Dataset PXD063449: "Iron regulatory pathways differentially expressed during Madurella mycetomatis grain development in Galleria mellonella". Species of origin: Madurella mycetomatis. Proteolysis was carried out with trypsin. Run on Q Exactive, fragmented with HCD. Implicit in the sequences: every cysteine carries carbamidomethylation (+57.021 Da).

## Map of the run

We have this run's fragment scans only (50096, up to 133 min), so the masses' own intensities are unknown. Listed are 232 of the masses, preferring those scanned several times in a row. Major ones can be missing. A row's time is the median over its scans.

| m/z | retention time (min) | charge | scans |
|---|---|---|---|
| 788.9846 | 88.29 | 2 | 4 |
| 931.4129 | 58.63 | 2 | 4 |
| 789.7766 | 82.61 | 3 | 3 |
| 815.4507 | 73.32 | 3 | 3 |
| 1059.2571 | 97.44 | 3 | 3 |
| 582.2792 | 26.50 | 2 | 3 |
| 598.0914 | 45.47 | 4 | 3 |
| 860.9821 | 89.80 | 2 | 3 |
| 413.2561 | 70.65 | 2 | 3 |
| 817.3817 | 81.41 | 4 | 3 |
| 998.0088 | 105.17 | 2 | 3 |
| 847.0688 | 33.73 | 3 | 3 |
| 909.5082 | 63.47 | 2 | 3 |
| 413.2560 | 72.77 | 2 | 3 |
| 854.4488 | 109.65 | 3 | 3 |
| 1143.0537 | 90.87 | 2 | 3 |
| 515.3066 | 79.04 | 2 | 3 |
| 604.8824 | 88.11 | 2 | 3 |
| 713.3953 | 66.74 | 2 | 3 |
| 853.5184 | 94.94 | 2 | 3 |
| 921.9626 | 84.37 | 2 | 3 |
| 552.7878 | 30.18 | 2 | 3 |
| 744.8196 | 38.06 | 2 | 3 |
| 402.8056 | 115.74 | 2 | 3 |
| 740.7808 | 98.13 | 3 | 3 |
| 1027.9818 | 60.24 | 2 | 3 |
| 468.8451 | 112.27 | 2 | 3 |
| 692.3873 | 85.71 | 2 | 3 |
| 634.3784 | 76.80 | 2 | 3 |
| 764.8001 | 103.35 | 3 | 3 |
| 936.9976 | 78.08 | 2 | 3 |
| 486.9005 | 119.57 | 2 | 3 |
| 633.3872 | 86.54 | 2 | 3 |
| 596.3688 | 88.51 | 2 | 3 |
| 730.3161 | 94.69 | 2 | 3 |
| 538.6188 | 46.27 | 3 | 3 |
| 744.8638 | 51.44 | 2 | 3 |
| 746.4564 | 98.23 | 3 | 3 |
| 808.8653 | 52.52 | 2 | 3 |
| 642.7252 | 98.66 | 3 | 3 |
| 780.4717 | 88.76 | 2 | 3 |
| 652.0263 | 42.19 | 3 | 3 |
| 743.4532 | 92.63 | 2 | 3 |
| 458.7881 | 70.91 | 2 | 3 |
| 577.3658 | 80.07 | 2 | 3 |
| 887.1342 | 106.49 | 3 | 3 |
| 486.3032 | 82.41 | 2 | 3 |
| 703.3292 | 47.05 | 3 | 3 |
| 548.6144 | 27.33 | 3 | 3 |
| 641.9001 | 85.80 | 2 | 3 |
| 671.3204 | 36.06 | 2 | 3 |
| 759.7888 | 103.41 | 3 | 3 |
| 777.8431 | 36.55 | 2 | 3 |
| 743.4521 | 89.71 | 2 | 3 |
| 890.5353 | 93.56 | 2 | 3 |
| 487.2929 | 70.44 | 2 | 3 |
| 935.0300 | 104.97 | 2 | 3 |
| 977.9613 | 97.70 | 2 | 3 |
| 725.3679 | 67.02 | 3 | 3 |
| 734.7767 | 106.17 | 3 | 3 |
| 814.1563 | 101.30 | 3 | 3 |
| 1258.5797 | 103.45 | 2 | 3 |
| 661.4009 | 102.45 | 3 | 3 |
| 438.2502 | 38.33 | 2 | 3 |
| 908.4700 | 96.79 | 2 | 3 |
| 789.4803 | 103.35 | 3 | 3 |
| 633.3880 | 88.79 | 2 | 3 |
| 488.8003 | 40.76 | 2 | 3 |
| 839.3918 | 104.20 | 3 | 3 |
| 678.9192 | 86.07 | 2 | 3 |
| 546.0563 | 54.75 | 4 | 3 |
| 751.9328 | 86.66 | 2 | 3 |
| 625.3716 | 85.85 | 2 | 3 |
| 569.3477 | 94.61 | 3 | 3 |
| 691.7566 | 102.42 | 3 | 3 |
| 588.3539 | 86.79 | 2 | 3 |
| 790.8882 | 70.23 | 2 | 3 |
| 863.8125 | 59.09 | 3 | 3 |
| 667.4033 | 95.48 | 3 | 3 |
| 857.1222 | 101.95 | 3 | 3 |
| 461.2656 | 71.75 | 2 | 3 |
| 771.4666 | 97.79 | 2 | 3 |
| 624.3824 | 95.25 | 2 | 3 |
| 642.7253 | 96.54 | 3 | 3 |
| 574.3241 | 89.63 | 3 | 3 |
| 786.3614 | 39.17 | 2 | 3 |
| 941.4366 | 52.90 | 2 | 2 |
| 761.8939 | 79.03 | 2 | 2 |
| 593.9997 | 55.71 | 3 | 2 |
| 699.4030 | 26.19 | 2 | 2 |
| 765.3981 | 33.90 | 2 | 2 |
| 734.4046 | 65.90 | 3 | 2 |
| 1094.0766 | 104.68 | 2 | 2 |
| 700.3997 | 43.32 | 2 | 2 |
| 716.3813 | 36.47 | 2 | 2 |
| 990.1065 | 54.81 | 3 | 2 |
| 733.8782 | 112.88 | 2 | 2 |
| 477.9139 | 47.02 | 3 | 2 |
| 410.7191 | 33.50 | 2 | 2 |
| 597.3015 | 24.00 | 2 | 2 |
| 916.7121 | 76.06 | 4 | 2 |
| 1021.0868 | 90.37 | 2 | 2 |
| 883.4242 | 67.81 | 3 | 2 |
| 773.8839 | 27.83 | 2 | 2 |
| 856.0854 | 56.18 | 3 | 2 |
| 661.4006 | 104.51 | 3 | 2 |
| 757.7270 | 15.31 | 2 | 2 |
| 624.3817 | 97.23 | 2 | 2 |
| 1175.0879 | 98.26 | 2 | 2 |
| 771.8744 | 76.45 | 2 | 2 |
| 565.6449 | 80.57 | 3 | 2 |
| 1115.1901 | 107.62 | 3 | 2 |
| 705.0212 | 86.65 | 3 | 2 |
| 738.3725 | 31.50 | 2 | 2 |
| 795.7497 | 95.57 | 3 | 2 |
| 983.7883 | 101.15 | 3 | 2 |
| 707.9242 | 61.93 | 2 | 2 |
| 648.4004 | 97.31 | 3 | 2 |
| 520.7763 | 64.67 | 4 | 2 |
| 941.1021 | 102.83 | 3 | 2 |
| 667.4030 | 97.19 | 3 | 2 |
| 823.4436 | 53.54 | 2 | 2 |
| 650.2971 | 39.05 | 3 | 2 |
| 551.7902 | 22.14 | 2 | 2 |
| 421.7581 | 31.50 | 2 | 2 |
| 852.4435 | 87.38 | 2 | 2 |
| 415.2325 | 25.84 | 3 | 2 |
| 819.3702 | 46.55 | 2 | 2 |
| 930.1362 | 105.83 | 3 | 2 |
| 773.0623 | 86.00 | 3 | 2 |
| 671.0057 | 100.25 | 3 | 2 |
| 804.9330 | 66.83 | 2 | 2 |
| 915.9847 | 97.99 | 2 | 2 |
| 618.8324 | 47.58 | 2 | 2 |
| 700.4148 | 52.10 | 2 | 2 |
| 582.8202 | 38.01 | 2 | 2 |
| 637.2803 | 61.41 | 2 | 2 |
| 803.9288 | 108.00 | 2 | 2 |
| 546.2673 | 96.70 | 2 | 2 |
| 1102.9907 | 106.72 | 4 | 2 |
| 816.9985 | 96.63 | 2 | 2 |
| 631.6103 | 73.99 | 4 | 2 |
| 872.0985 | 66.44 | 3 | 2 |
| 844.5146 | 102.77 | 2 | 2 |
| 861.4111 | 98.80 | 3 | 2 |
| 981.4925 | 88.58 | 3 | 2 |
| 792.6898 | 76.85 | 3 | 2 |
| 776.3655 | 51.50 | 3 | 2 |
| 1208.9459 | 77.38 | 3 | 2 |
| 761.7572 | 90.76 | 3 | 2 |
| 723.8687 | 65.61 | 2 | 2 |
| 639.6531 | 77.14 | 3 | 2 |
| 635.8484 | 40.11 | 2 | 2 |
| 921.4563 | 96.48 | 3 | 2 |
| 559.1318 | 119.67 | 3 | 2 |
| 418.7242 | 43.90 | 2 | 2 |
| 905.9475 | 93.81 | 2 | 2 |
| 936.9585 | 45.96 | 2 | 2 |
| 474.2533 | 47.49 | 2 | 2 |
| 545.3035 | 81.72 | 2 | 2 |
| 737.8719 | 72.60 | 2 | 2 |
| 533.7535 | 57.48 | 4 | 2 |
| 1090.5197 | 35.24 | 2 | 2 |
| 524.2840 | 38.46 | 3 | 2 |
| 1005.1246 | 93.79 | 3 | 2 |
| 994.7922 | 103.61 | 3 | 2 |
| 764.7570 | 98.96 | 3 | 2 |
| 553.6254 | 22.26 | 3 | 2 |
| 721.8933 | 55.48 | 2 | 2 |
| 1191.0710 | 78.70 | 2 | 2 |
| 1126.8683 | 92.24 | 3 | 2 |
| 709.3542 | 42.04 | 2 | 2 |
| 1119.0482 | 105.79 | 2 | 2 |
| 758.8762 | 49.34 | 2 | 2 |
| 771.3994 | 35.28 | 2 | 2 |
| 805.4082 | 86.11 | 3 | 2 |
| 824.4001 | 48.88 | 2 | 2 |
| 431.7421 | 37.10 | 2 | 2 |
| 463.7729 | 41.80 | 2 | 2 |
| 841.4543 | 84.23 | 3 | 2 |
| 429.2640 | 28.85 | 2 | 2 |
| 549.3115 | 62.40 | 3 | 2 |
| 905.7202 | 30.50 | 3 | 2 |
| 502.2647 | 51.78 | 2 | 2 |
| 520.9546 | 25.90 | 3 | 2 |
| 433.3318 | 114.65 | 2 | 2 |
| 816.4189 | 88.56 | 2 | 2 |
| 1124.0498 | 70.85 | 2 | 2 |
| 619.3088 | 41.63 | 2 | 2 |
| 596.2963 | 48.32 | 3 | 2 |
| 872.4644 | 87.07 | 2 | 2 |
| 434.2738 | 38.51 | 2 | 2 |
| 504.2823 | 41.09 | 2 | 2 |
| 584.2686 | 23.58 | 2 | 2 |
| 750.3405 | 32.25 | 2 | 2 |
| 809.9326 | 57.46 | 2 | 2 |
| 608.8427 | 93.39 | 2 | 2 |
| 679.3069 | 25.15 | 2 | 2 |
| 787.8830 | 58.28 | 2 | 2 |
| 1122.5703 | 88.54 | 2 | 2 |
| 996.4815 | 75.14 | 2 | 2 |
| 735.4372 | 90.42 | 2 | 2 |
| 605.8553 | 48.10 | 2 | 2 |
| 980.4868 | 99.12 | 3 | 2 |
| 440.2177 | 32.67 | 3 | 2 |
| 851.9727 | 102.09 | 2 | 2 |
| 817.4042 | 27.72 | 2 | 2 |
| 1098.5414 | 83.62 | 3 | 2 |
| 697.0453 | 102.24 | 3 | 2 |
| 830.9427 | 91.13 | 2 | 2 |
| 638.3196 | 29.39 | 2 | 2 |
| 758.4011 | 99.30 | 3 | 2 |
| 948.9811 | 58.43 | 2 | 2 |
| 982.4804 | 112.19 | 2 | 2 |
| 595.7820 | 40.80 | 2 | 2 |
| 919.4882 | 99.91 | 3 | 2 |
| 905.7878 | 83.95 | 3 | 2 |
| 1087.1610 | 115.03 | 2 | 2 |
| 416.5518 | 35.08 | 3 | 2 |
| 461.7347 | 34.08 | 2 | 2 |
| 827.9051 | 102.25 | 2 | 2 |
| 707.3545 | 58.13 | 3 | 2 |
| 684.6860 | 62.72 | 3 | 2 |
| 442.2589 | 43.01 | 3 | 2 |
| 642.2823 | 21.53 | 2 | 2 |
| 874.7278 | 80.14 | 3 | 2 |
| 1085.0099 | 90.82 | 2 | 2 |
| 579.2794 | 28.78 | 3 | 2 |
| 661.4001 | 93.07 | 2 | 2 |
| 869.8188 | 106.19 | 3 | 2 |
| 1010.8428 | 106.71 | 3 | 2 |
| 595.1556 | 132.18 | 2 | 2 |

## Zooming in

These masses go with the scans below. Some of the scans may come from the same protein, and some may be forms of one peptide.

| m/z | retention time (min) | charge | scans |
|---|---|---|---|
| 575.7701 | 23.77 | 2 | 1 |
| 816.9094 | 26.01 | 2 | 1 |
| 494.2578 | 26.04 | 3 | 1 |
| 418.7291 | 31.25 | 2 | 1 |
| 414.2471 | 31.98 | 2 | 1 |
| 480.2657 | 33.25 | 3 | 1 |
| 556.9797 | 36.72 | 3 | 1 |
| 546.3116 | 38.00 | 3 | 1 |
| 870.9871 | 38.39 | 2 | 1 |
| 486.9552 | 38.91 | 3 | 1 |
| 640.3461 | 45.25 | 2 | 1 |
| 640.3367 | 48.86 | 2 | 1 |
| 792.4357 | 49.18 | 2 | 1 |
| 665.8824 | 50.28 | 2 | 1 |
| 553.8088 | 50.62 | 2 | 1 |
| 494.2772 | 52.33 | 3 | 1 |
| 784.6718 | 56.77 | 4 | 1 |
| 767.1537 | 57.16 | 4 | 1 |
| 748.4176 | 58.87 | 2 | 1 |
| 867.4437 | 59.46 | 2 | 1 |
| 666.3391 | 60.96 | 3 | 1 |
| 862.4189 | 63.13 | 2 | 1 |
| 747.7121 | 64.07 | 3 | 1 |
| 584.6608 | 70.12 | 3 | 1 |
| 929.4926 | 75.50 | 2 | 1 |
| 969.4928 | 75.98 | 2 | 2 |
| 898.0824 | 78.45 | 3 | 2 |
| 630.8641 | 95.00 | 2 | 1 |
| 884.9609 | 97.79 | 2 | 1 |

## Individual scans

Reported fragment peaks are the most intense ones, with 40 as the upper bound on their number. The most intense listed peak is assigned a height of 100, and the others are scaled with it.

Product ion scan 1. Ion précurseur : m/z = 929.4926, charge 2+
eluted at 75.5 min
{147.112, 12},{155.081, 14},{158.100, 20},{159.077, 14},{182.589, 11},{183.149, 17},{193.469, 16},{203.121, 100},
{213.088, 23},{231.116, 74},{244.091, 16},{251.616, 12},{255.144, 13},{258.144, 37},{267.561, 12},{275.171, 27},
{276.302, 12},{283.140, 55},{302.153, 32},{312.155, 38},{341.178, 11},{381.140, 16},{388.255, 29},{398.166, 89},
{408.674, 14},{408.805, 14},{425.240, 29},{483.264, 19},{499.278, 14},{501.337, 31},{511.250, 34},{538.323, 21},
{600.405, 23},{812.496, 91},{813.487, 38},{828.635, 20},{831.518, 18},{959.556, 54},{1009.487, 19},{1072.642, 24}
Ranking:
1. MVASPGQDIFPDVLLQK, probability 99%
Source protein: Pyrimidine-specific ribonucleoside hydrolase RihA (MMYC01_202849, A0A175W8S5)
What each peak is: 147.112: y1, 155.081: int PG, 159.077: int AS, 203.121: a2, 213.088: int PD, 231.116: b2, 244.091: int QD, 258.144: y2-NH3, 275.171: y2, 283.140: int PGQ, 302.153: b3, 312.155: int PDV, 388.255: y3, 398.166: int PGQD, 425.240: int PDVL, 501.337: y4, 511.250: int PGQDI, 538.323: int PDVLL, 600.405: y5, 812.496: y7, 959.556: y8, 1072.642: y9

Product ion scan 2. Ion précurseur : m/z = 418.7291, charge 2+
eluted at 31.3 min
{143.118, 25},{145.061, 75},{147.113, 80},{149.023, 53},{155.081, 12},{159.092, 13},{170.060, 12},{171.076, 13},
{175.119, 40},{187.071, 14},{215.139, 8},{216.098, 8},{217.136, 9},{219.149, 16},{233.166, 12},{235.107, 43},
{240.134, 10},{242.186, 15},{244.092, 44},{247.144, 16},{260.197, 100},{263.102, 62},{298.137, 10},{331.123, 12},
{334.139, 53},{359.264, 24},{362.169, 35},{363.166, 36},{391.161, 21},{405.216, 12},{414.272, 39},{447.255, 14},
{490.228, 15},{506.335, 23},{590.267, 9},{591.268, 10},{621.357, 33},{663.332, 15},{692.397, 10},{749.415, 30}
Ranking:
1. SGADFVLK, probability 99%
Source protein: Uncharacterized protein (MMYC01_201977, A0A175WHE8)
What each peak is: 145.061: b2, 147.113: y1, 216.098: b3, 242.186: y2-H2O, 244.092: int GAD, 260.197: y2, 331.123: b4, 334.139: int ADF, 359.264: y3, 362.169: int DFV, 391.161: int GADF, 506.335: y4, 621.357: y5, 692.397: y6, 749.415: y7

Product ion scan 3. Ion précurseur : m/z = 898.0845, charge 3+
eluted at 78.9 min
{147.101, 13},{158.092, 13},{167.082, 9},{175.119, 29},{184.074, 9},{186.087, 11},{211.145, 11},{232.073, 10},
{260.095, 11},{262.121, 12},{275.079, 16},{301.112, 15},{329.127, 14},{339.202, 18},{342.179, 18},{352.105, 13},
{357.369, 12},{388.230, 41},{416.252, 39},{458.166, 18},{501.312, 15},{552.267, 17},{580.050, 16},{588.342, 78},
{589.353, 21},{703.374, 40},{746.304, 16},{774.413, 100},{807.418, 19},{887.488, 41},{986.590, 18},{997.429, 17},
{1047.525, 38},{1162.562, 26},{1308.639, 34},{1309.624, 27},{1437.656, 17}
Ranking:
1. GGAVGVEGNVSPCAEFNCLADSIAAAR, probability 90%
Source protein: Pyrimidine-specific ribonucleoside hydrolase RihA (MMYC01_202849, A0A175W8S5)
What each peak is: 158.092: a3, 175.119: y1, 186.087: b3, 232.073: int CA, 262.121: int FN, 275.079: int NC, 301.112: int EGN, 329.127: int PCA, 342.179: b5, 388.230: y4, 501.312: y5, 552.267: b7-H2O, 588.342: y6, 703.374: y7, 774.413: y8, 887.488: y9, 1047.525: y10, 1308.639: y12, 1309.624: y26-NH3(2+), 1437.656: y13

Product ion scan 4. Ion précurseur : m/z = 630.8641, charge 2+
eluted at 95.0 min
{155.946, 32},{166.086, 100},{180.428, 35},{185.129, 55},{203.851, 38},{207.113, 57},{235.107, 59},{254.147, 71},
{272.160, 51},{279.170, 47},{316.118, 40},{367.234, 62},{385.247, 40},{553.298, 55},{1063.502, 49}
Ranking:
1. IASIILNDAALF, probability 90%
Source protein: Aspartate aminotransferase (MMYC01_200901, A0A175WED4)
What each peak is: 166.086: y1, 185.129: b2, 254.147: b3-H2O, 272.160: b3, 279.170: y2, 367.234: b4-H2O, 385.247: b4

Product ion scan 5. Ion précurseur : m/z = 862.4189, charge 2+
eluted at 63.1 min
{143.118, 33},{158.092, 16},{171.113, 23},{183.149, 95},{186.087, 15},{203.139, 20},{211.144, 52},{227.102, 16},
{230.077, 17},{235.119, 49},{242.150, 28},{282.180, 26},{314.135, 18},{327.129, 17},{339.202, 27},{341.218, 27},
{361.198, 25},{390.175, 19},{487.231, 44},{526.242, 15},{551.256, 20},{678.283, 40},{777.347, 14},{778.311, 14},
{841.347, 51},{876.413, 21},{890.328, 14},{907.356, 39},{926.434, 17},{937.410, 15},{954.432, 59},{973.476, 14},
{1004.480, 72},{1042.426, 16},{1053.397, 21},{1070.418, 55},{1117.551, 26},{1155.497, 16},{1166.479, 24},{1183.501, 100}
Ranking:
1. NDPEANHEYLPIAGLA, probability 90%
Source protein: Aspartate aminotransferase (MMYC01_200901, A0A175WED4)
What each peak is: 203.139: y2, 230.077: b2, 242.150: y3-H2O, 282.180: int PIA, 327.129: b3, 339.202: int PIAG, 678.283: int PEANHE, 778.311: b7, 890.328: b8-NH3, 907.356: b8, 1042.426: a9, 1053.397: b9-NH3, 1070.418: b9, 1166.479: b10-NH3, 1183.501: b10

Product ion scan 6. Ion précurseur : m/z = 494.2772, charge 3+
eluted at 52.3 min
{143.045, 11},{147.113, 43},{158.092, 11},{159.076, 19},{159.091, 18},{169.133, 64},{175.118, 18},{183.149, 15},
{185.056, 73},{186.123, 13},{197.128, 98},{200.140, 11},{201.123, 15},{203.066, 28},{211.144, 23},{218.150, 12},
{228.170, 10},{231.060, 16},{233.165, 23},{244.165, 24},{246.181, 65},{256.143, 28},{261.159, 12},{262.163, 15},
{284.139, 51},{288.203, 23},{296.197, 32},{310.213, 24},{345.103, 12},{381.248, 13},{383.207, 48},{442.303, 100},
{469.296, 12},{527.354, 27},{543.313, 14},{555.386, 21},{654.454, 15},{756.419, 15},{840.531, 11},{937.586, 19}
Ranking:
1. DDNAKPWVLPVVK, probability 99%
Source protein: Aspartate aminotransferase (MMYC01_200901, A0A175WED4)
What each peak is: 147.113: y1, 159.091: imm(W), 203.066: a2, 228.170: y2-H2O, 231.060: b2, 246.181: y2, 296.197: int PVV, 310.213: int VLP, 345.103: b3, 383.207: int PWV, 442.303: y4, 469.296: y8(2+), 555.386: y5, 654.454: y6, 840.531: y7, 937.586: y8

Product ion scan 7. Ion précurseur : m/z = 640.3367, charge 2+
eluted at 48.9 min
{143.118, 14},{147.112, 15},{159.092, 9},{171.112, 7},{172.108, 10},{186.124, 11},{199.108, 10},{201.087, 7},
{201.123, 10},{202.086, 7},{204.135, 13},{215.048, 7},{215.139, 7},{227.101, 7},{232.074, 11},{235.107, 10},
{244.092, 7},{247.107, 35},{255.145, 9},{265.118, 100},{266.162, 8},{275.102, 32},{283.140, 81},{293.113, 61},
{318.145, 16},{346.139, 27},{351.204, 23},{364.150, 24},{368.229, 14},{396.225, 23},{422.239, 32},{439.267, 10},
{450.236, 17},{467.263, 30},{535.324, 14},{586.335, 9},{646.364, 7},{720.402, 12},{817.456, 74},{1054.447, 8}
Ranking:
1. EYAVPGQLAFGK, probability 99%
Source protein: Thioredoxin-like protein (MMYC01_209015, A0A175VRP7)
What each peak is: 143.118: int AV-CO, 147.112: y1, 171.112: int AV, 186.124: y2-H2O, 204.135: y2, 235.107: int YA, 265.118: a2, 275.102: b2-H2O, 283.140: int PGQ, 293.113: b2, 346.139: b3-H2O, 351.204: y3, 364.150: b3, 396.225: int PGQL, 422.239: y4, 467.263: int PGQLA, 535.324: y5, 720.402: y7, 817.456: y8

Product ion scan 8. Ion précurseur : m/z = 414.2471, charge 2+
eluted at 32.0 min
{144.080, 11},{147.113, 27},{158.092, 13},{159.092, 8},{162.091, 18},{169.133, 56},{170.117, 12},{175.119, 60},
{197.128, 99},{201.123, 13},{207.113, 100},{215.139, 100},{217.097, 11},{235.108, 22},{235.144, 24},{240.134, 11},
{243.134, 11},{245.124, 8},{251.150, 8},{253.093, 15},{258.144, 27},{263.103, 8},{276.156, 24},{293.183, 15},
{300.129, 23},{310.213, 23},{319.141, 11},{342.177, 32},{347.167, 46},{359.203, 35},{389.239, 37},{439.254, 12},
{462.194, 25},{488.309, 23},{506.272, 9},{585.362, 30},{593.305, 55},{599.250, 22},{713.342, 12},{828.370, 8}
Ranking:
1. EIPVLEK, probability 80%
Source protein: Uncharacterized protein (MMYC01_201977, A0A175WHE8), if the peptide is right
What each peak is: 147.113: y1, 215.139: a2, 243.134: b2, 258.144: y2-H2O, 276.156: y2, 293.183: y5(2+), 310.213: int IPV, 389.239: y3, 439.254: b4, 488.309: y4, 585.362: y5

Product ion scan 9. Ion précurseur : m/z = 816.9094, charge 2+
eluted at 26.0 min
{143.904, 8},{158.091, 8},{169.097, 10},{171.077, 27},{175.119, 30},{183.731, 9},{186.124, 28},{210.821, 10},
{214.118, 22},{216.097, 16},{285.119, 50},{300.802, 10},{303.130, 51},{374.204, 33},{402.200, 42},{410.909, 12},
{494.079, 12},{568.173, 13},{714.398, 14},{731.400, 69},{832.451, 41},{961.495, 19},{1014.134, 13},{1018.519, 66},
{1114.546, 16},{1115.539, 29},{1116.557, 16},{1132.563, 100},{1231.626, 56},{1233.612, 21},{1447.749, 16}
Ranking:
1. STNVVNGETPSSATLR, probability 99%
Source protein: Uncharacterized protein (MMYC01_201977, A0A175WHE8)
What each peak is: 158.091: y1-NH3, 171.077: b2-H2O, 175.119: y1, 186.124: int NV-CO, 214.118: int NV, 216.097: int TN, 285.119: b3-H2O, 303.130: b3, 374.204: a4, 402.200: b4, 731.400: y7, 832.451: y8, 961.495: y9, 1018.519: y10, 1114.546: y11-H2O, 1115.539: y11-NH3, 1132.563: y11, 1231.626: y12

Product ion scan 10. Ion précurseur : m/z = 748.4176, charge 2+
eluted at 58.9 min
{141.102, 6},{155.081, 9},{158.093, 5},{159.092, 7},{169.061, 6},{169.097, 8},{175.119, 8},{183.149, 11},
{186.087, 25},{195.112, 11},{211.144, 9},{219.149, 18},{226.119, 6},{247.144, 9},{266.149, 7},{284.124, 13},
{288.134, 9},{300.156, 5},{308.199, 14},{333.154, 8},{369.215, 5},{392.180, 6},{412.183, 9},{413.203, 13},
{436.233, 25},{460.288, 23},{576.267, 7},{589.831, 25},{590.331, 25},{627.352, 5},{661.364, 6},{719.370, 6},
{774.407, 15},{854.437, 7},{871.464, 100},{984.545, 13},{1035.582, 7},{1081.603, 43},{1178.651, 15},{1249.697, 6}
Ranking:
1. FVAPPLPGAADITAR, probability 99%
Source protein: Aspartate aminotransferase (MMYC01_200901, A0A175WED4)
What each peak is: 141.102: int AP-CO, 155.081: int PG, 158.093: y1-NH3, 169.097: int AP, 175.119: y1, 183.149: int PL-CO, 195.112: int PP, 211.144: int PL, 219.149: a2, 226.119: int PGA, 247.144: b2, 266.149: int APP, 300.156: int ADI, 308.199: int PPL, 412.183: int PGAAD, 436.233: y9(2+), 460.288: y4, 589.831: y12(2+), 590.331: y12(2+) iso1, 774.407: y8, 854.437: y9-NH3, 871.464: y9, 984.545: y10, 1081.603: y11, 1178.651: y12, 1249.697: y13

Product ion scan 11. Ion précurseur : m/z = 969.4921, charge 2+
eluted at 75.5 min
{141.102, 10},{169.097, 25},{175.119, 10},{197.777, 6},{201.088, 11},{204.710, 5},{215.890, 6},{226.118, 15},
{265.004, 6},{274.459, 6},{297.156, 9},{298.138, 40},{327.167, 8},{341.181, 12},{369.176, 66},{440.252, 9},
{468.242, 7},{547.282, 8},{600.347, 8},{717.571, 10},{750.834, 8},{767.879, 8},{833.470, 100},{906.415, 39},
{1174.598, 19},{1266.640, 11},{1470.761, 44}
Ranking:
1. PAEAVPQAPEDPLFGLMR, probability 90%
Source protein: Aspartate aminotransferase (MMYC01_200901, A0A175WED4)
What each peak is: 141.102: a2, 169.097: b2, 175.119: y1, 201.088: int AE, 226.118: int PQ, 297.156: int PQA, 298.138: b3, 341.181: a4, 369.176: b4, 440.252: a5, 468.242: b5, 547.282: b6-H2O, 833.470: y7, 1174.598: y10

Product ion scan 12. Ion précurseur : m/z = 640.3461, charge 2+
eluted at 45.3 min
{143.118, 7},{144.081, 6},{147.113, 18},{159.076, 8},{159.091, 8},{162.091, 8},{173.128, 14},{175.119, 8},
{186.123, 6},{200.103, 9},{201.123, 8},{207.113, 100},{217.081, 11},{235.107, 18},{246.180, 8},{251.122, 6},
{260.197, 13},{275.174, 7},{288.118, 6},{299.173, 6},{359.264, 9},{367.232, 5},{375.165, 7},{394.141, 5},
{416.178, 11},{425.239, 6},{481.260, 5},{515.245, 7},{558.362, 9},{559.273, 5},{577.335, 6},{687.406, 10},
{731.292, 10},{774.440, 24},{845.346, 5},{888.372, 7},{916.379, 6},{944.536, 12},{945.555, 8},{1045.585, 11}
Ranking:
1. SFTGLSEAQVLK, probability 99%
Source protein: Aspartate aminotransferase (MMYC01_200901, A0A175WED4)
What each peak is: 147.113: y1, 159.076: int TG, 173.128: int LS-CO, 200.103: int AQ, 201.123: int LS, 207.113: a2, 217.081: int SE, 235.107: b2, 260.197: y2, 288.118: int SEA, 299.173: int AQV, 359.264: y3, 375.165: b4-H2O, 416.178: int SEAQ, 558.362: y5, 687.406: y6, 774.440: y7, 944.536: y9, 1045.585: y10

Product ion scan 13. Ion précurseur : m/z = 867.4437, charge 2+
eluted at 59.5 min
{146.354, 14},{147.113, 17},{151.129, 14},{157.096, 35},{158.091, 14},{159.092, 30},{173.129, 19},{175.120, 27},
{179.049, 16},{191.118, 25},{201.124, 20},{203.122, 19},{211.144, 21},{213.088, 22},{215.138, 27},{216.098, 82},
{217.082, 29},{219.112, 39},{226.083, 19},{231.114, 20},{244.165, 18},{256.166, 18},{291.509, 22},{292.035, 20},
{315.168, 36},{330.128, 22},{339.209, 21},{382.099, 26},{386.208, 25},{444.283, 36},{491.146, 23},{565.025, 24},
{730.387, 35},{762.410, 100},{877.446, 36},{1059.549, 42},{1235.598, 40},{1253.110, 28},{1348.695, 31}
Ranking:
1. TNVALAASEDPETFLR, probability 85%
Source protein: Pyrimidine-specific ribonucleoside hydrolase RihA (MMYC01_202849, A0A175W8S5)
What each peak is: 158.091: y1-NH3, 175.120: y1, 216.098: b2, 256.166: int ALA, 315.168: b3, 386.208: b4, 762.410: y6, 877.446: y7, 1235.598: y11, 1348.695: y12

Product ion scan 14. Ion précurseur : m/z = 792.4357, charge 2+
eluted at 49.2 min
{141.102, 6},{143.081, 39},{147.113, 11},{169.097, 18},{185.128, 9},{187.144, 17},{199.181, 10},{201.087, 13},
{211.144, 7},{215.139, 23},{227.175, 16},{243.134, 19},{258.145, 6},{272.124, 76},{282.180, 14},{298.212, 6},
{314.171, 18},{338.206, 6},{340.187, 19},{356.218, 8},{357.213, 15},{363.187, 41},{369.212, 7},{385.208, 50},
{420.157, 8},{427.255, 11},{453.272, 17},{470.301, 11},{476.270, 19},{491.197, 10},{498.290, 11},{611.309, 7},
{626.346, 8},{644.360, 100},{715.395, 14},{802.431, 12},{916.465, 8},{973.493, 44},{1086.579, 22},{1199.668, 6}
Ranking:
1. AAELLLGNSAPAISEK, probability 99%
Source protein: Aspartate aminotransferase (MMYC01_200901, A0A175WED4)
What each peak is: 141.102: int AP-CO, 143.081: b2, 147.113: y1, 169.097: int AP, 185.128: int AI, 199.181: int LL-CO, 201.087: int AE, 215.139: int EL-CO, 227.175: int LL, 243.134: int EL, 258.145: y2-H2O, 272.124: b3, 282.180: int PAI, 314.171: int AEL, 338.206: int ELL-H2O, 356.218: int ELL, 357.213: a4, 363.187: y3, 369.212: int PAIS, 385.208: b4, 427.255: int AELL, 476.270: y4, 498.290: b5, 626.346: y6-H2O, 644.360: y6, 715.395: y7, 802.431: y8, 916.465: y9, 973.493: y10, 1086.579: y11, 1199.668: y12

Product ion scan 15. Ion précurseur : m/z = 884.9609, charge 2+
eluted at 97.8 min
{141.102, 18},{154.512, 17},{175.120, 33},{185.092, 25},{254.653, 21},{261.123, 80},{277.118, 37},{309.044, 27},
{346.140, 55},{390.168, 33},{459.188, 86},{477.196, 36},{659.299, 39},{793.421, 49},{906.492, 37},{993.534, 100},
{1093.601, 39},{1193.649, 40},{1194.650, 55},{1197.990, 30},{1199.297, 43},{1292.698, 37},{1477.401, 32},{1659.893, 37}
Ranking:
1. [Acetyl]-AFESVTVSLPSSSLFR, probability 99%
Source protein: Elongation of fatty acids protein (MMYC01_203065, A0A175W664)
What each peak is: 175.120: y1, 185.092: int PS, 261.123: b2, 277.118: int FE, 390.168: b3, 459.188: b4-H2O, 477.196: b4, 659.299: b6-H2O, 793.421: y7, 906.492: y8, 993.534: y9, 1193.649: y11, 1194.650: y11 iso1, 1292.698: y12

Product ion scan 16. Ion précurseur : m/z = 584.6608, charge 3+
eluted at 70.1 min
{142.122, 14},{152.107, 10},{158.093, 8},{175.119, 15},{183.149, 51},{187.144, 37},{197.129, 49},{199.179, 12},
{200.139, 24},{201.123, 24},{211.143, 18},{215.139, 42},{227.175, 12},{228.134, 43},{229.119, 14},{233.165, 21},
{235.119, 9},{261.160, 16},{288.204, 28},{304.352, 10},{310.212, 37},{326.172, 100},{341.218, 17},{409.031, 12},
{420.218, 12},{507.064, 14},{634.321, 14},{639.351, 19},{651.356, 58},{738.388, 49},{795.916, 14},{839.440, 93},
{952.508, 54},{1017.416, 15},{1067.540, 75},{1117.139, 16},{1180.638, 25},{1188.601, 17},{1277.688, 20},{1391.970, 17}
Ranking:
1. LTLFPLDITSPHELR, probability 99%
Source protein: Pyrimidine-specific ribonucleoside hydrolase RihA (MMYC01_202849, A0A175W8S5)
What each peak is: 158.093: y1-NH3, 175.119: y1, 183.149: int PL-CO, 187.144: a2, 197.129: b2-H2O, 201.123: int LD-CO, 211.143: int PL, 215.139: b2, 229.119: int LD, 233.165: int LF-CO, 235.119: int PH, 261.160: int LF, 288.204: y2, 310.212: b3-H2O, 326.172: int PLD, 420.218: y7(2+), 634.321: y5-NH3, 639.351: y11(2+), 651.356: y5, 738.388: y6, 839.440: y7, 952.508: y8, 1067.540: y9, 1180.638: y10, 1277.688: y11

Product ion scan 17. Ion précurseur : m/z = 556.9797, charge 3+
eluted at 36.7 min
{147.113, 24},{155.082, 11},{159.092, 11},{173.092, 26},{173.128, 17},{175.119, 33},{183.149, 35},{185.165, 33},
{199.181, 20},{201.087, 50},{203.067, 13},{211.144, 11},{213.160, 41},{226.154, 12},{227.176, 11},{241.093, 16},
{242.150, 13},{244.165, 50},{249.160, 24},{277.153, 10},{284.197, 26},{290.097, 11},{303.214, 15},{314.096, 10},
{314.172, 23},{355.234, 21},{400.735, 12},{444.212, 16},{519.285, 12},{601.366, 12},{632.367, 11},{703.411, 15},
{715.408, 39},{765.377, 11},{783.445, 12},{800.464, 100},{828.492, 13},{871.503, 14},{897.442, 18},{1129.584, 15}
Ranking:
1. AELLLGNSAPAISEKR, probability 99%
Source protein: Aspartate aminotransferase (MMYC01_200901, A0A175WED4)
What each peak is: 173.092: a2, 175.119: y1, 201.087: b2, 284.197: int LLG, 303.214: y2, 314.172: b3, 400.735: y7(2+), 519.285: y4, 632.367: y5, 703.411: y6, 783.445: y7-NH3, 800.464: y7, 871.503: y8, 1129.584: y11

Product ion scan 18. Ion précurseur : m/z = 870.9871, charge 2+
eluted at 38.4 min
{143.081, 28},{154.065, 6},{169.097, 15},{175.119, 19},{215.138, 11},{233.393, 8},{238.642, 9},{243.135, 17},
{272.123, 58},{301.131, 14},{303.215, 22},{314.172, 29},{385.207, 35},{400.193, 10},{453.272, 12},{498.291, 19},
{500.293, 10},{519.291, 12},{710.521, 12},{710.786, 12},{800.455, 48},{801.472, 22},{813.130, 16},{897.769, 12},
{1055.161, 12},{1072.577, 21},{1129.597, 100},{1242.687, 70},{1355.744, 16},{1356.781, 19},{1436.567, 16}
Ranking:
1. AAELLLGNSAPAISEKR selected as M+1, probability 99%
Source protein: Aspartate aminotransferase (MMYC01_200901, A0A175WED4)
What each peak is: 143.081: b2, 169.097: int AP, 175.119: y1, 215.138: int EL-CO, 243.135: int EL, 272.123: b3, 303.215: y2, 314.172: int AEL, 385.207: b4, 498.291: b5, 519.291: y4, 800.455: y7, 1072.577: y10, 1129.597: y11, 1242.687: y12, 1355.744: y13

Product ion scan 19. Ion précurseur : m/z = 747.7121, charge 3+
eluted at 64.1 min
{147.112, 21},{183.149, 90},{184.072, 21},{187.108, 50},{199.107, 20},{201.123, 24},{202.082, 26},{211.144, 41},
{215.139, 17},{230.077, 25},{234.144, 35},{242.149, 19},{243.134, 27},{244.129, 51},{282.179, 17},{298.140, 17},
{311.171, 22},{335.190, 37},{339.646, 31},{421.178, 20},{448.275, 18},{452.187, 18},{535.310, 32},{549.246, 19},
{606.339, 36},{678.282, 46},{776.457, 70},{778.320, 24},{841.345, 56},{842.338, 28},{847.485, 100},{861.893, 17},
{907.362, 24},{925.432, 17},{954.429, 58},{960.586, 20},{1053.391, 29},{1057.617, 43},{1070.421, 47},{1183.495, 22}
Ranking:
1. NDPEANHEYLPIAGLASLTSK selected as M+1, probability 99%
Source protein: Aspartate aminotransferase (MMYC01_200901, A0A175WED4)
What each peak is: 147.112: y1, 183.149: int LP-CO, 201.123: int SL, 202.082: a2, 211.144: int LP, 215.139: int LT, 230.077: b2, 234.144: y2, 242.149: int IAG, 282.179: int PIA, 298.140: int PEA, 335.190: y3, 448.275: y4, 452.187: int EANH, 535.310: y5, 606.339: y6, 678.282: int PEANHE, 776.457: y8, 778.320: b7, 847.485: y9, 907.362: b8, 960.586: y10, 1053.391: b9-NH3, 1057.617: y11, 1070.421: b9, 1183.495: b10

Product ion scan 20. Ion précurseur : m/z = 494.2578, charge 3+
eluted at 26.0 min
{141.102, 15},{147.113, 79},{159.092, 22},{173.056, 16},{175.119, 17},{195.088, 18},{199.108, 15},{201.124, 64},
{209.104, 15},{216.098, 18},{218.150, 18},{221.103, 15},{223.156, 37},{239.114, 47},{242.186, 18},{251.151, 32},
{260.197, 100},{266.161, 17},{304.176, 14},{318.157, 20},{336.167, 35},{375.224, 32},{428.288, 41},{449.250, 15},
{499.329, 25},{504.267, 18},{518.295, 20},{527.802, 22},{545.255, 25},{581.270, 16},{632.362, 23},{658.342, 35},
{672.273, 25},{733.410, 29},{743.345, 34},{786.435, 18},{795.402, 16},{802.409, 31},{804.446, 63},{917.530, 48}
Ranking:
1. [Acetyl]-ADPTHIATKEDLK, probability 99%
Source protein: Thioredoxin-like protein (MMYC01_209015, A0A175VRP7)
What each peak is: 147.113: y1, 242.186: y2-H2O, 260.197: y2, 318.157: int PTH-H2O, 336.167: int PTH, 375.224: y3, 449.250: int PTHI, 504.267: y4, 527.802: y9(2+), 632.362: y5, 733.410: y6, 786.435: y7-H2O, 804.446: y7, 917.530: y8

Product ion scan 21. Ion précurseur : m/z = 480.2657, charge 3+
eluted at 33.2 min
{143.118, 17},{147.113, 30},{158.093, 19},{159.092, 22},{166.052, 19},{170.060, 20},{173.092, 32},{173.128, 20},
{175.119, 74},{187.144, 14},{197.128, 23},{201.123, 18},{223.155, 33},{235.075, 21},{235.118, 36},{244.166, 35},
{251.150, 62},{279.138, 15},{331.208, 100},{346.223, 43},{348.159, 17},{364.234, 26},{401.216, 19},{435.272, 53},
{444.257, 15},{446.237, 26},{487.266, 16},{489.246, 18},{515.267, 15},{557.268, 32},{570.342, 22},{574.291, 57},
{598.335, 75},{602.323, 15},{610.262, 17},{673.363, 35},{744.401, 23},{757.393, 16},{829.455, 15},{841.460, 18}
Ranking:
1. HLLAYPAVQDGVR, probability 99%
Source protein: Uncharacterized protein (MMYC01_201977, A0A175WHE8)
What each peak is: 158.093: y1-NH3, 175.119: y1, 223.155: a2, 251.150: b2, 279.138: y5-NH3(2+), 331.208: y3, 346.223: b3-H2O, 364.234: b3, 435.272: b4, 446.237: y4, 557.268: y5-NH3, 570.342: a5, 574.291: y5, 598.335: b5, 673.363: y6, 744.401: y7, 841.460: y8

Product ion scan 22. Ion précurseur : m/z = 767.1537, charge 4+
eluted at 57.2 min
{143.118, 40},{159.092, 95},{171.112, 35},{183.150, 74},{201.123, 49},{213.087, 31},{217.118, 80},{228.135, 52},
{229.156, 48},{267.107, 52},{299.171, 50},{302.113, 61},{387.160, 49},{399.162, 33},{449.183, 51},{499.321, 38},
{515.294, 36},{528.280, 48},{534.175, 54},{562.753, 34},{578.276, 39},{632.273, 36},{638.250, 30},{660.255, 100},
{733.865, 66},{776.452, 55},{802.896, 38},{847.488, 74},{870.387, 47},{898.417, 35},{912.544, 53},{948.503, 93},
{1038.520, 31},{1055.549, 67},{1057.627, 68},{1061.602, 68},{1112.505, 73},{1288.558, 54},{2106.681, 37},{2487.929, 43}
Ranking:
1. KADEILRNDPEANHEYLPIAGLASLTSK, probability 60%
Source protein: Aspartate aminotransferase (MMYC01_200901, A0A175WED4), if the peptide is right
What each peak is: 217.118: y2-NH3, 528.280: b9(2+), 578.276: b15(3+), 733.865: b13(2+), 776.452: y8, 847.488: y9, 948.503: y18-H2O(2+), 1038.520: b9-NH3, 1055.549: b9, 1057.627: y11

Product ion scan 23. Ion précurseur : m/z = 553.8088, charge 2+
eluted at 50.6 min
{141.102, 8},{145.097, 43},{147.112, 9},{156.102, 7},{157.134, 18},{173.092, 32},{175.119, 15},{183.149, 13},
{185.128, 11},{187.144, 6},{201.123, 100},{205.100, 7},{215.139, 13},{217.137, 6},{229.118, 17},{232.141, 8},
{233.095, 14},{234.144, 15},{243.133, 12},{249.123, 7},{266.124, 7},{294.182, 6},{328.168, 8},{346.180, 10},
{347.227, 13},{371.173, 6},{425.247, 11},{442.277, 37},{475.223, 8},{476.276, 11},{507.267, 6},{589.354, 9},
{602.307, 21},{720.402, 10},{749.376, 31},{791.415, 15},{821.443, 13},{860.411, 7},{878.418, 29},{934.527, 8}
Ranking:
1. TALTMLELSK, probability 99%
Source protein: Uncharacterized protein (MMYC01_201977, A0A175WHE8)
What each peak is: 145.097: a2, 147.112: y1, 173.092: b2, 234.144: y2, 328.168: int LTM-H2O, 346.180: int LTM, 347.227: y3, 475.223: int TMLE, 476.276: y4, 589.354: y5, 720.402: y6, 821.443: y7, 934.527: y8
Likely co-fragmented peptide: DIEFCPIGR, 2+, precursor 553.77. Ions: 175.119: y1, 229.118: b2, 232.141: y2, 442.277: y4, 602.307: y5, 749.376: y6, 878.418: y7

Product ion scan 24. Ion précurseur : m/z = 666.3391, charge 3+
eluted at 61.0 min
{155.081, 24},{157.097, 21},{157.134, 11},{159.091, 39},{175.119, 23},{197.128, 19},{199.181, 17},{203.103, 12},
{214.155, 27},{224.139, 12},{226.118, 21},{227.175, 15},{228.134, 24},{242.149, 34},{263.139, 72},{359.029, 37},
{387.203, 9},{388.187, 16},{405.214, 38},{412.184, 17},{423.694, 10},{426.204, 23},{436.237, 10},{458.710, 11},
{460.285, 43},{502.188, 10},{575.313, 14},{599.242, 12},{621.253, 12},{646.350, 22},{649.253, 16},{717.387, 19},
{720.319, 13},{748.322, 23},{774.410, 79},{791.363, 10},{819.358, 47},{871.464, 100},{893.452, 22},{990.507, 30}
Compared with scan 10, the neutral mass is about 501.17 Da heavier. The peaks in common include scan 10's y1, y4, y8, y9 and y9(2+). Shifted by that mass: that scan's b2 to 748.322 (b6 here).
Ranking:
1. GCFHFVAPPLPGAADITAR, probability 99%
Source protein: Aspartate aminotransferase (MMYC01_200901, A0A175WED4)
What each peak is: 155.081: int PG, 175.119: y1, 226.118: int PGA, 412.184: int PGAAD, 436.237: y9(2+), 458.710: b8(2+), 460.285: y4, 502.188: b4, 575.313: y5, 646.350: y6, 649.253: b5, 717.387: y7, 748.322: b6, 774.410: y8, 791.363: a7, 819.358: b7, 871.464: y9

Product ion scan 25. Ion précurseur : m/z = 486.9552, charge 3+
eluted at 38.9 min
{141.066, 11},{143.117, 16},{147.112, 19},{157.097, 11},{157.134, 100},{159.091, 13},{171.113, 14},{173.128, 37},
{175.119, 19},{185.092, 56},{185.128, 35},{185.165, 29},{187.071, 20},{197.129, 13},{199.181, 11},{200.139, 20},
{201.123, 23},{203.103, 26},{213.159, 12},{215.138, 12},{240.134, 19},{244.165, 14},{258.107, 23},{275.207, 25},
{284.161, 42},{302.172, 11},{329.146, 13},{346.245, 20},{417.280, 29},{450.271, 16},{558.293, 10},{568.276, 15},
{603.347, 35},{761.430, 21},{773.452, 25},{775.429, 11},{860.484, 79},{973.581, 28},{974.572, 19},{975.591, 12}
Ranking:
1. ALTTVISGLGEAAKK, probability 99%
Source protein: Thioredoxin-like protein (MMYC01_209015, A0A175VRP7)
What each peak is: 143.117: int GL-CO, 147.112: y1, 157.134: a2, 171.113: int GL, 173.128: int TV-CO, 185.092: int TT-H2O, 185.128: b2, 185.165: int VI-CO, 187.071: int GE, 197.129: int LT-H2O, 200.139: int AK, 201.123: int TV, 203.103: int TT, 213.159: int VI, 215.138: int LT, 258.107: int GEA, 275.207: y2, 284.161: int TTV-H2O, 302.172: int TTV, 329.146: int GEAA, 346.245: y3, 417.280: y4, 603.347: y6, 773.452: y8, 860.484: y9

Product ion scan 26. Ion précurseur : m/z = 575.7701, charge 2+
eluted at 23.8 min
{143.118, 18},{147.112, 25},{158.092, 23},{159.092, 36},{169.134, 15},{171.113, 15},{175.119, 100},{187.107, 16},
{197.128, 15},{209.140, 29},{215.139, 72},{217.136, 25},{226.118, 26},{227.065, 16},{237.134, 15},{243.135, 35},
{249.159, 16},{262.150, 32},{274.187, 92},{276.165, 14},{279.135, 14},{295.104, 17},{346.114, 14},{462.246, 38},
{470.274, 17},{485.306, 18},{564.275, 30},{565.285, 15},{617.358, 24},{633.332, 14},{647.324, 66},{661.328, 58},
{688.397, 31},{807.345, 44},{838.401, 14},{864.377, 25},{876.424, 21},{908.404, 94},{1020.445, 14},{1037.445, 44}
Ranking:
1. IETCGQWTR, probability 99%
Source protein: Pyrimidine-specific ribonucleoside hydrolase RihA (MMYC01_202849, A0A175W8S5)
What each peak is: 158.092: y1-NH3, 159.092: imm(W), 175.119: y1, 215.139: a2, 243.135: b2, 276.165: y2, 462.246: y3, 647.324: y5, 908.404: y7, 1037.445: y8

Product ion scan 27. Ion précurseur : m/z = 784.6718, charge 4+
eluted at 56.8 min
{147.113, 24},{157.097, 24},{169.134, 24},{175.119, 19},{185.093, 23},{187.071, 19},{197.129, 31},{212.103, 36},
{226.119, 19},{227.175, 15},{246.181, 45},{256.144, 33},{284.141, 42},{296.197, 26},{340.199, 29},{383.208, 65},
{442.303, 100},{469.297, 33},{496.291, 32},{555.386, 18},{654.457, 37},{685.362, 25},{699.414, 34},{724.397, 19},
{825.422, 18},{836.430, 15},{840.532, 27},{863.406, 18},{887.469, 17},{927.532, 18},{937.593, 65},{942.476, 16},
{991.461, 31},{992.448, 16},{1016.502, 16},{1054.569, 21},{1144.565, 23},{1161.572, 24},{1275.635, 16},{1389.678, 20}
Ranking:
1. ADPSPNKVDLGIGAYRDDNAKPWVLPVVK selected as M+1, probability 90%
Source protein: Aspartate aminotransferase (MMYC01_200901, A0A175WED4)
What each peak is: 147.113: y1, 187.071: b2, 246.181: y2, 296.197: int PVV, 340.199: int PNK, 383.208: int PWV, 442.303: y4, 469.297: y8(2+), 496.291: int PWVL, 555.386: y5, 654.457: y6, 840.532: y7, 937.593: y8, 991.461: b19-NH3(2+)

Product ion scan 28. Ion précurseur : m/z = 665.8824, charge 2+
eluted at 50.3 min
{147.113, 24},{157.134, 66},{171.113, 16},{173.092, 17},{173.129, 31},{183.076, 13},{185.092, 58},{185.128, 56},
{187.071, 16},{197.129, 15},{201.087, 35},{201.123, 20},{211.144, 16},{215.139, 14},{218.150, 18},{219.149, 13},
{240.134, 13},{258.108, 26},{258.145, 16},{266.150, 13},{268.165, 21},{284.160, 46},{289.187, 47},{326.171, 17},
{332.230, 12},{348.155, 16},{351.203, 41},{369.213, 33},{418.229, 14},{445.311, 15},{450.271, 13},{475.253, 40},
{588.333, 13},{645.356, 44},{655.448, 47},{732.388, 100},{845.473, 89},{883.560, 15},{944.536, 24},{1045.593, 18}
Relative to scan 25, this peptide measures about 128.09 Da lighter. Recurring here: that scan's b2 and y1. Shifted by that mass: that scan's y3 to 218.150 (y2 here), y4 to 289.187 (y3 here), y6 to 475.253 (y5 here), y8 to 645.356 (y7 here), y9 to 732.388 (y8 here).
Ranking:
1. ALTTVISGLGEAAK, probability 99%
Source protein: Thioredoxin-like protein (MMYC01_209015, A0A175VRP7)
What each peak is: 147.113: y1, 157.134: a2, 171.113: int GL, 173.092: int EA-CO, 183.076: int EA-H2O, 185.128: b2, 187.071: int GE, 197.129: int LT-H2O, 201.087: int EA, 201.123: y2-NH3, 215.139: int LT, 218.150: y2, 240.134: int ISG-H2O, 258.108: int GEA, 258.145: int ISG, 268.165: b3-H2O, 289.187: y3, 369.213: b4-H2O, 418.229: y4, 475.253: y5, 588.333: y6, 645.356: y7, 732.388: y8, 845.473: y9, 944.536: y10, 1045.593: y11

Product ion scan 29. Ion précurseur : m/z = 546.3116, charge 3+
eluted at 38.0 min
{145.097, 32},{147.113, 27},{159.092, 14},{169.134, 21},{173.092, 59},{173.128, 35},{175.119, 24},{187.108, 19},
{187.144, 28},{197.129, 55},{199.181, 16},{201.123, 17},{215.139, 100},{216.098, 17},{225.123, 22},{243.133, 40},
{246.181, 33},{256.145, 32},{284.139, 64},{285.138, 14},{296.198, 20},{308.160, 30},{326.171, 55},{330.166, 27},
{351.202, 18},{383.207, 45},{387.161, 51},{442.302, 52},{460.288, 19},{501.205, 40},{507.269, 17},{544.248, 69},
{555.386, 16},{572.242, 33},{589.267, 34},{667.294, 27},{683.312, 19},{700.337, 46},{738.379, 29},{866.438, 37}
Compared with scan 6, this peptide measures about 156.10 Da heavier. Recurring here: that scan's y1, y2, y4 and y5. Moved by the same mass: scan 6's b2 to 387.161 (b3 here), b3 to 501.205 (b4 here).
Ranking:
1. RDDNAKPWVLPVVK, probability 99%
Source protein: Aspartate aminotransferase (MMYC01_200901, A0A175WED4)
What each peak is: 147.113: y1, 159.092: imm(W), 173.128: y3(2+), 246.181: y2, 296.198: int PVV, 383.207: int PWV, 387.161: b3, 442.302: y4, 501.205: b4, 544.248: a5, 555.386: y5, 572.242: b5, 683.312: b6-NH3, 700.337: b6

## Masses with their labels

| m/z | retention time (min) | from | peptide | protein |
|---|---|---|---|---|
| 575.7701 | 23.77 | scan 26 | IETCGQWTR | Pyrimidine-specific ribonucleoside hydrolase RihA (A0A175W8S5) |
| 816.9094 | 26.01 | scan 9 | STNVVNGETPSSATLR | Uncharacterized protein (A0A175WHE8) |
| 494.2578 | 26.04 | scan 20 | [Acetyl]-ADPTHIATKEDLK | Thioredoxin-like protein (A0A175VRP7) |
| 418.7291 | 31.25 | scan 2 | SGADFVLK | Uncharacterized protein (A0A175WHE8) |
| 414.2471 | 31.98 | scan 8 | EIPVLEK (uncertain) | Uncharacterized protein (A0A175WHE8), if the peptide is right |
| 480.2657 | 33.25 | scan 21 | HLLAYPAVQDGVR | Uncharacterized protein (A0A175WHE8) |
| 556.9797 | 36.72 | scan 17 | AELLLGNSAPAISEKR | Aspartate aminotransferase (A0A175WED4) |
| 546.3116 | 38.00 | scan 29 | RDDNAKPWVLPVVK | Aspartate aminotransferase (A0A175WED4) |
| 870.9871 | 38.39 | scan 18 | AAELLLGNSAPAISEKR selected as M+1 | Aspartate aminotransferase (A0A175WED4) |
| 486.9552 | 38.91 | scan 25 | ALTTVISGLGEAAKK | Thioredoxin-like protein (A0A175VRP7) |
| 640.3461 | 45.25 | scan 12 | SFTGLSEAQVLK | Aspartate aminotransferase (A0A175WED4) |
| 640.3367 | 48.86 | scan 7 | EYAVPGQLAFGK | Thioredoxin-like protein (A0A175VRP7) |
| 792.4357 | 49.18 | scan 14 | AAELLLGNSAPAISEK | Aspartate aminotransferase (A0A175WED4) |
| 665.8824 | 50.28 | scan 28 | ALTTVISGLGEAAK | Thioredoxin-like protein (A0A175VRP7) |
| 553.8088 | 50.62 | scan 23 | TALTMLELSK | Uncharacterized protein (A0A175WHE8) |
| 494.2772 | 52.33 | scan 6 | DDNAKPWVLPVVK | Aspartate aminotransferase (A0A175WED4) |
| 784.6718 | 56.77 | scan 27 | ADPSPNKVDLGIGAYRDDNAKPWVLPVVK selected as M+1 | Aspartate aminotransferase (A0A175WED4) |
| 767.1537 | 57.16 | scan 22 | KADEILRNDPEANHEYLPIAGLASLTSK (uncertain) | Aspartate aminotransferase (A0A175WED4), if the peptide is right |
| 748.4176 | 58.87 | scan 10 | FVAPPLPGAADITAR | Aspartate aminotransferase (A0A175WED4) |
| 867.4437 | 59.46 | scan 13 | TNVALAASEDPETFLR | Pyrimidine-specific ribonucleoside hydrolase RihA (A0A175W8S5) |
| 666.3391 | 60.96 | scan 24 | GCFHFVAPPLPGAADITAR | Aspartate aminotransferase (A0A175WED4) |
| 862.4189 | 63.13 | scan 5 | NDPEANHEYLPIAGLA | Aspartate aminotransferase (A0A175WED4) |
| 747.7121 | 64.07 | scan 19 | NDPEANHEYLPIAGLASLTSK selected as M+1 | Aspartate aminotransferase (A0A175WED4) |
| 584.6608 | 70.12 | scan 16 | LTLFPLDITSPHELR | Pyrimidine-specific ribonucleoside hydrolase RihA (A0A175W8S5) |
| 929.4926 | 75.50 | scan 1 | MVASPGQDIFPDVLLQK | Pyrimidine-specific ribonucleoside hydrolase RihA (A0A175W8S5) |
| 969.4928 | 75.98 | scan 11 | PAEAVPQAPEDPLFGLMR | Aspartate aminotransferase (A0A175WED4) |
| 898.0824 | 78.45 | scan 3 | GGAVGVEGNVSPCAEFNCLADSIAAAR | Pyrimidine-specific ribonucleoside hydrolase RihA (A0A175W8S5) |
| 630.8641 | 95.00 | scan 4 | IASIILNDAALF | Aspartate aminotransferase (A0A175WED4) |
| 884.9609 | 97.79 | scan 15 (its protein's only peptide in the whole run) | [Acetyl]-AFESVTVSLPSSSLFR | Elongation of fatty acids protein (A0A175W664) (rests on one peptide) |

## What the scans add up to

- Scans 1, 3, 13, 16 and 26: 5 peptides of Pyrimidine-specific ribonucleoside hydrolase RihA (MMYC01_202849, A0A175W8S5). These scans cover residues 181-196, 204-230, 266-280, 355-363 and 418-434 of its 437 residues.
- Scans 2, 9, 21 and 23: 4 peptides of Uncharacterized protein (MMYC01_201977, A0A175WHE8). These scans cover residues 7-35, 125-132 and 160-169 of its 199 residues. Scan 8 may belong here too.
- Scans 4, 5, 6, 10, 11, 12, 14, 17, 18, 19, 24, 27 and 29: 13 peptides of Aspartate aminotransferase (MMYC01_200901, A0A175WED4). These scans cover residues 40-57, 61-89, 97-134, 268-286, 309-320 and 365-376 of its 416 residues. Scan 22 may belong here too.
- Scans 7, 20, 25 and 28: 4 peptides of Thioredoxin-like protein (MMYC01_209015, A0A175VRP7). These scans cover residues 2-14, 48-59 and 120-134 of its 140 residues.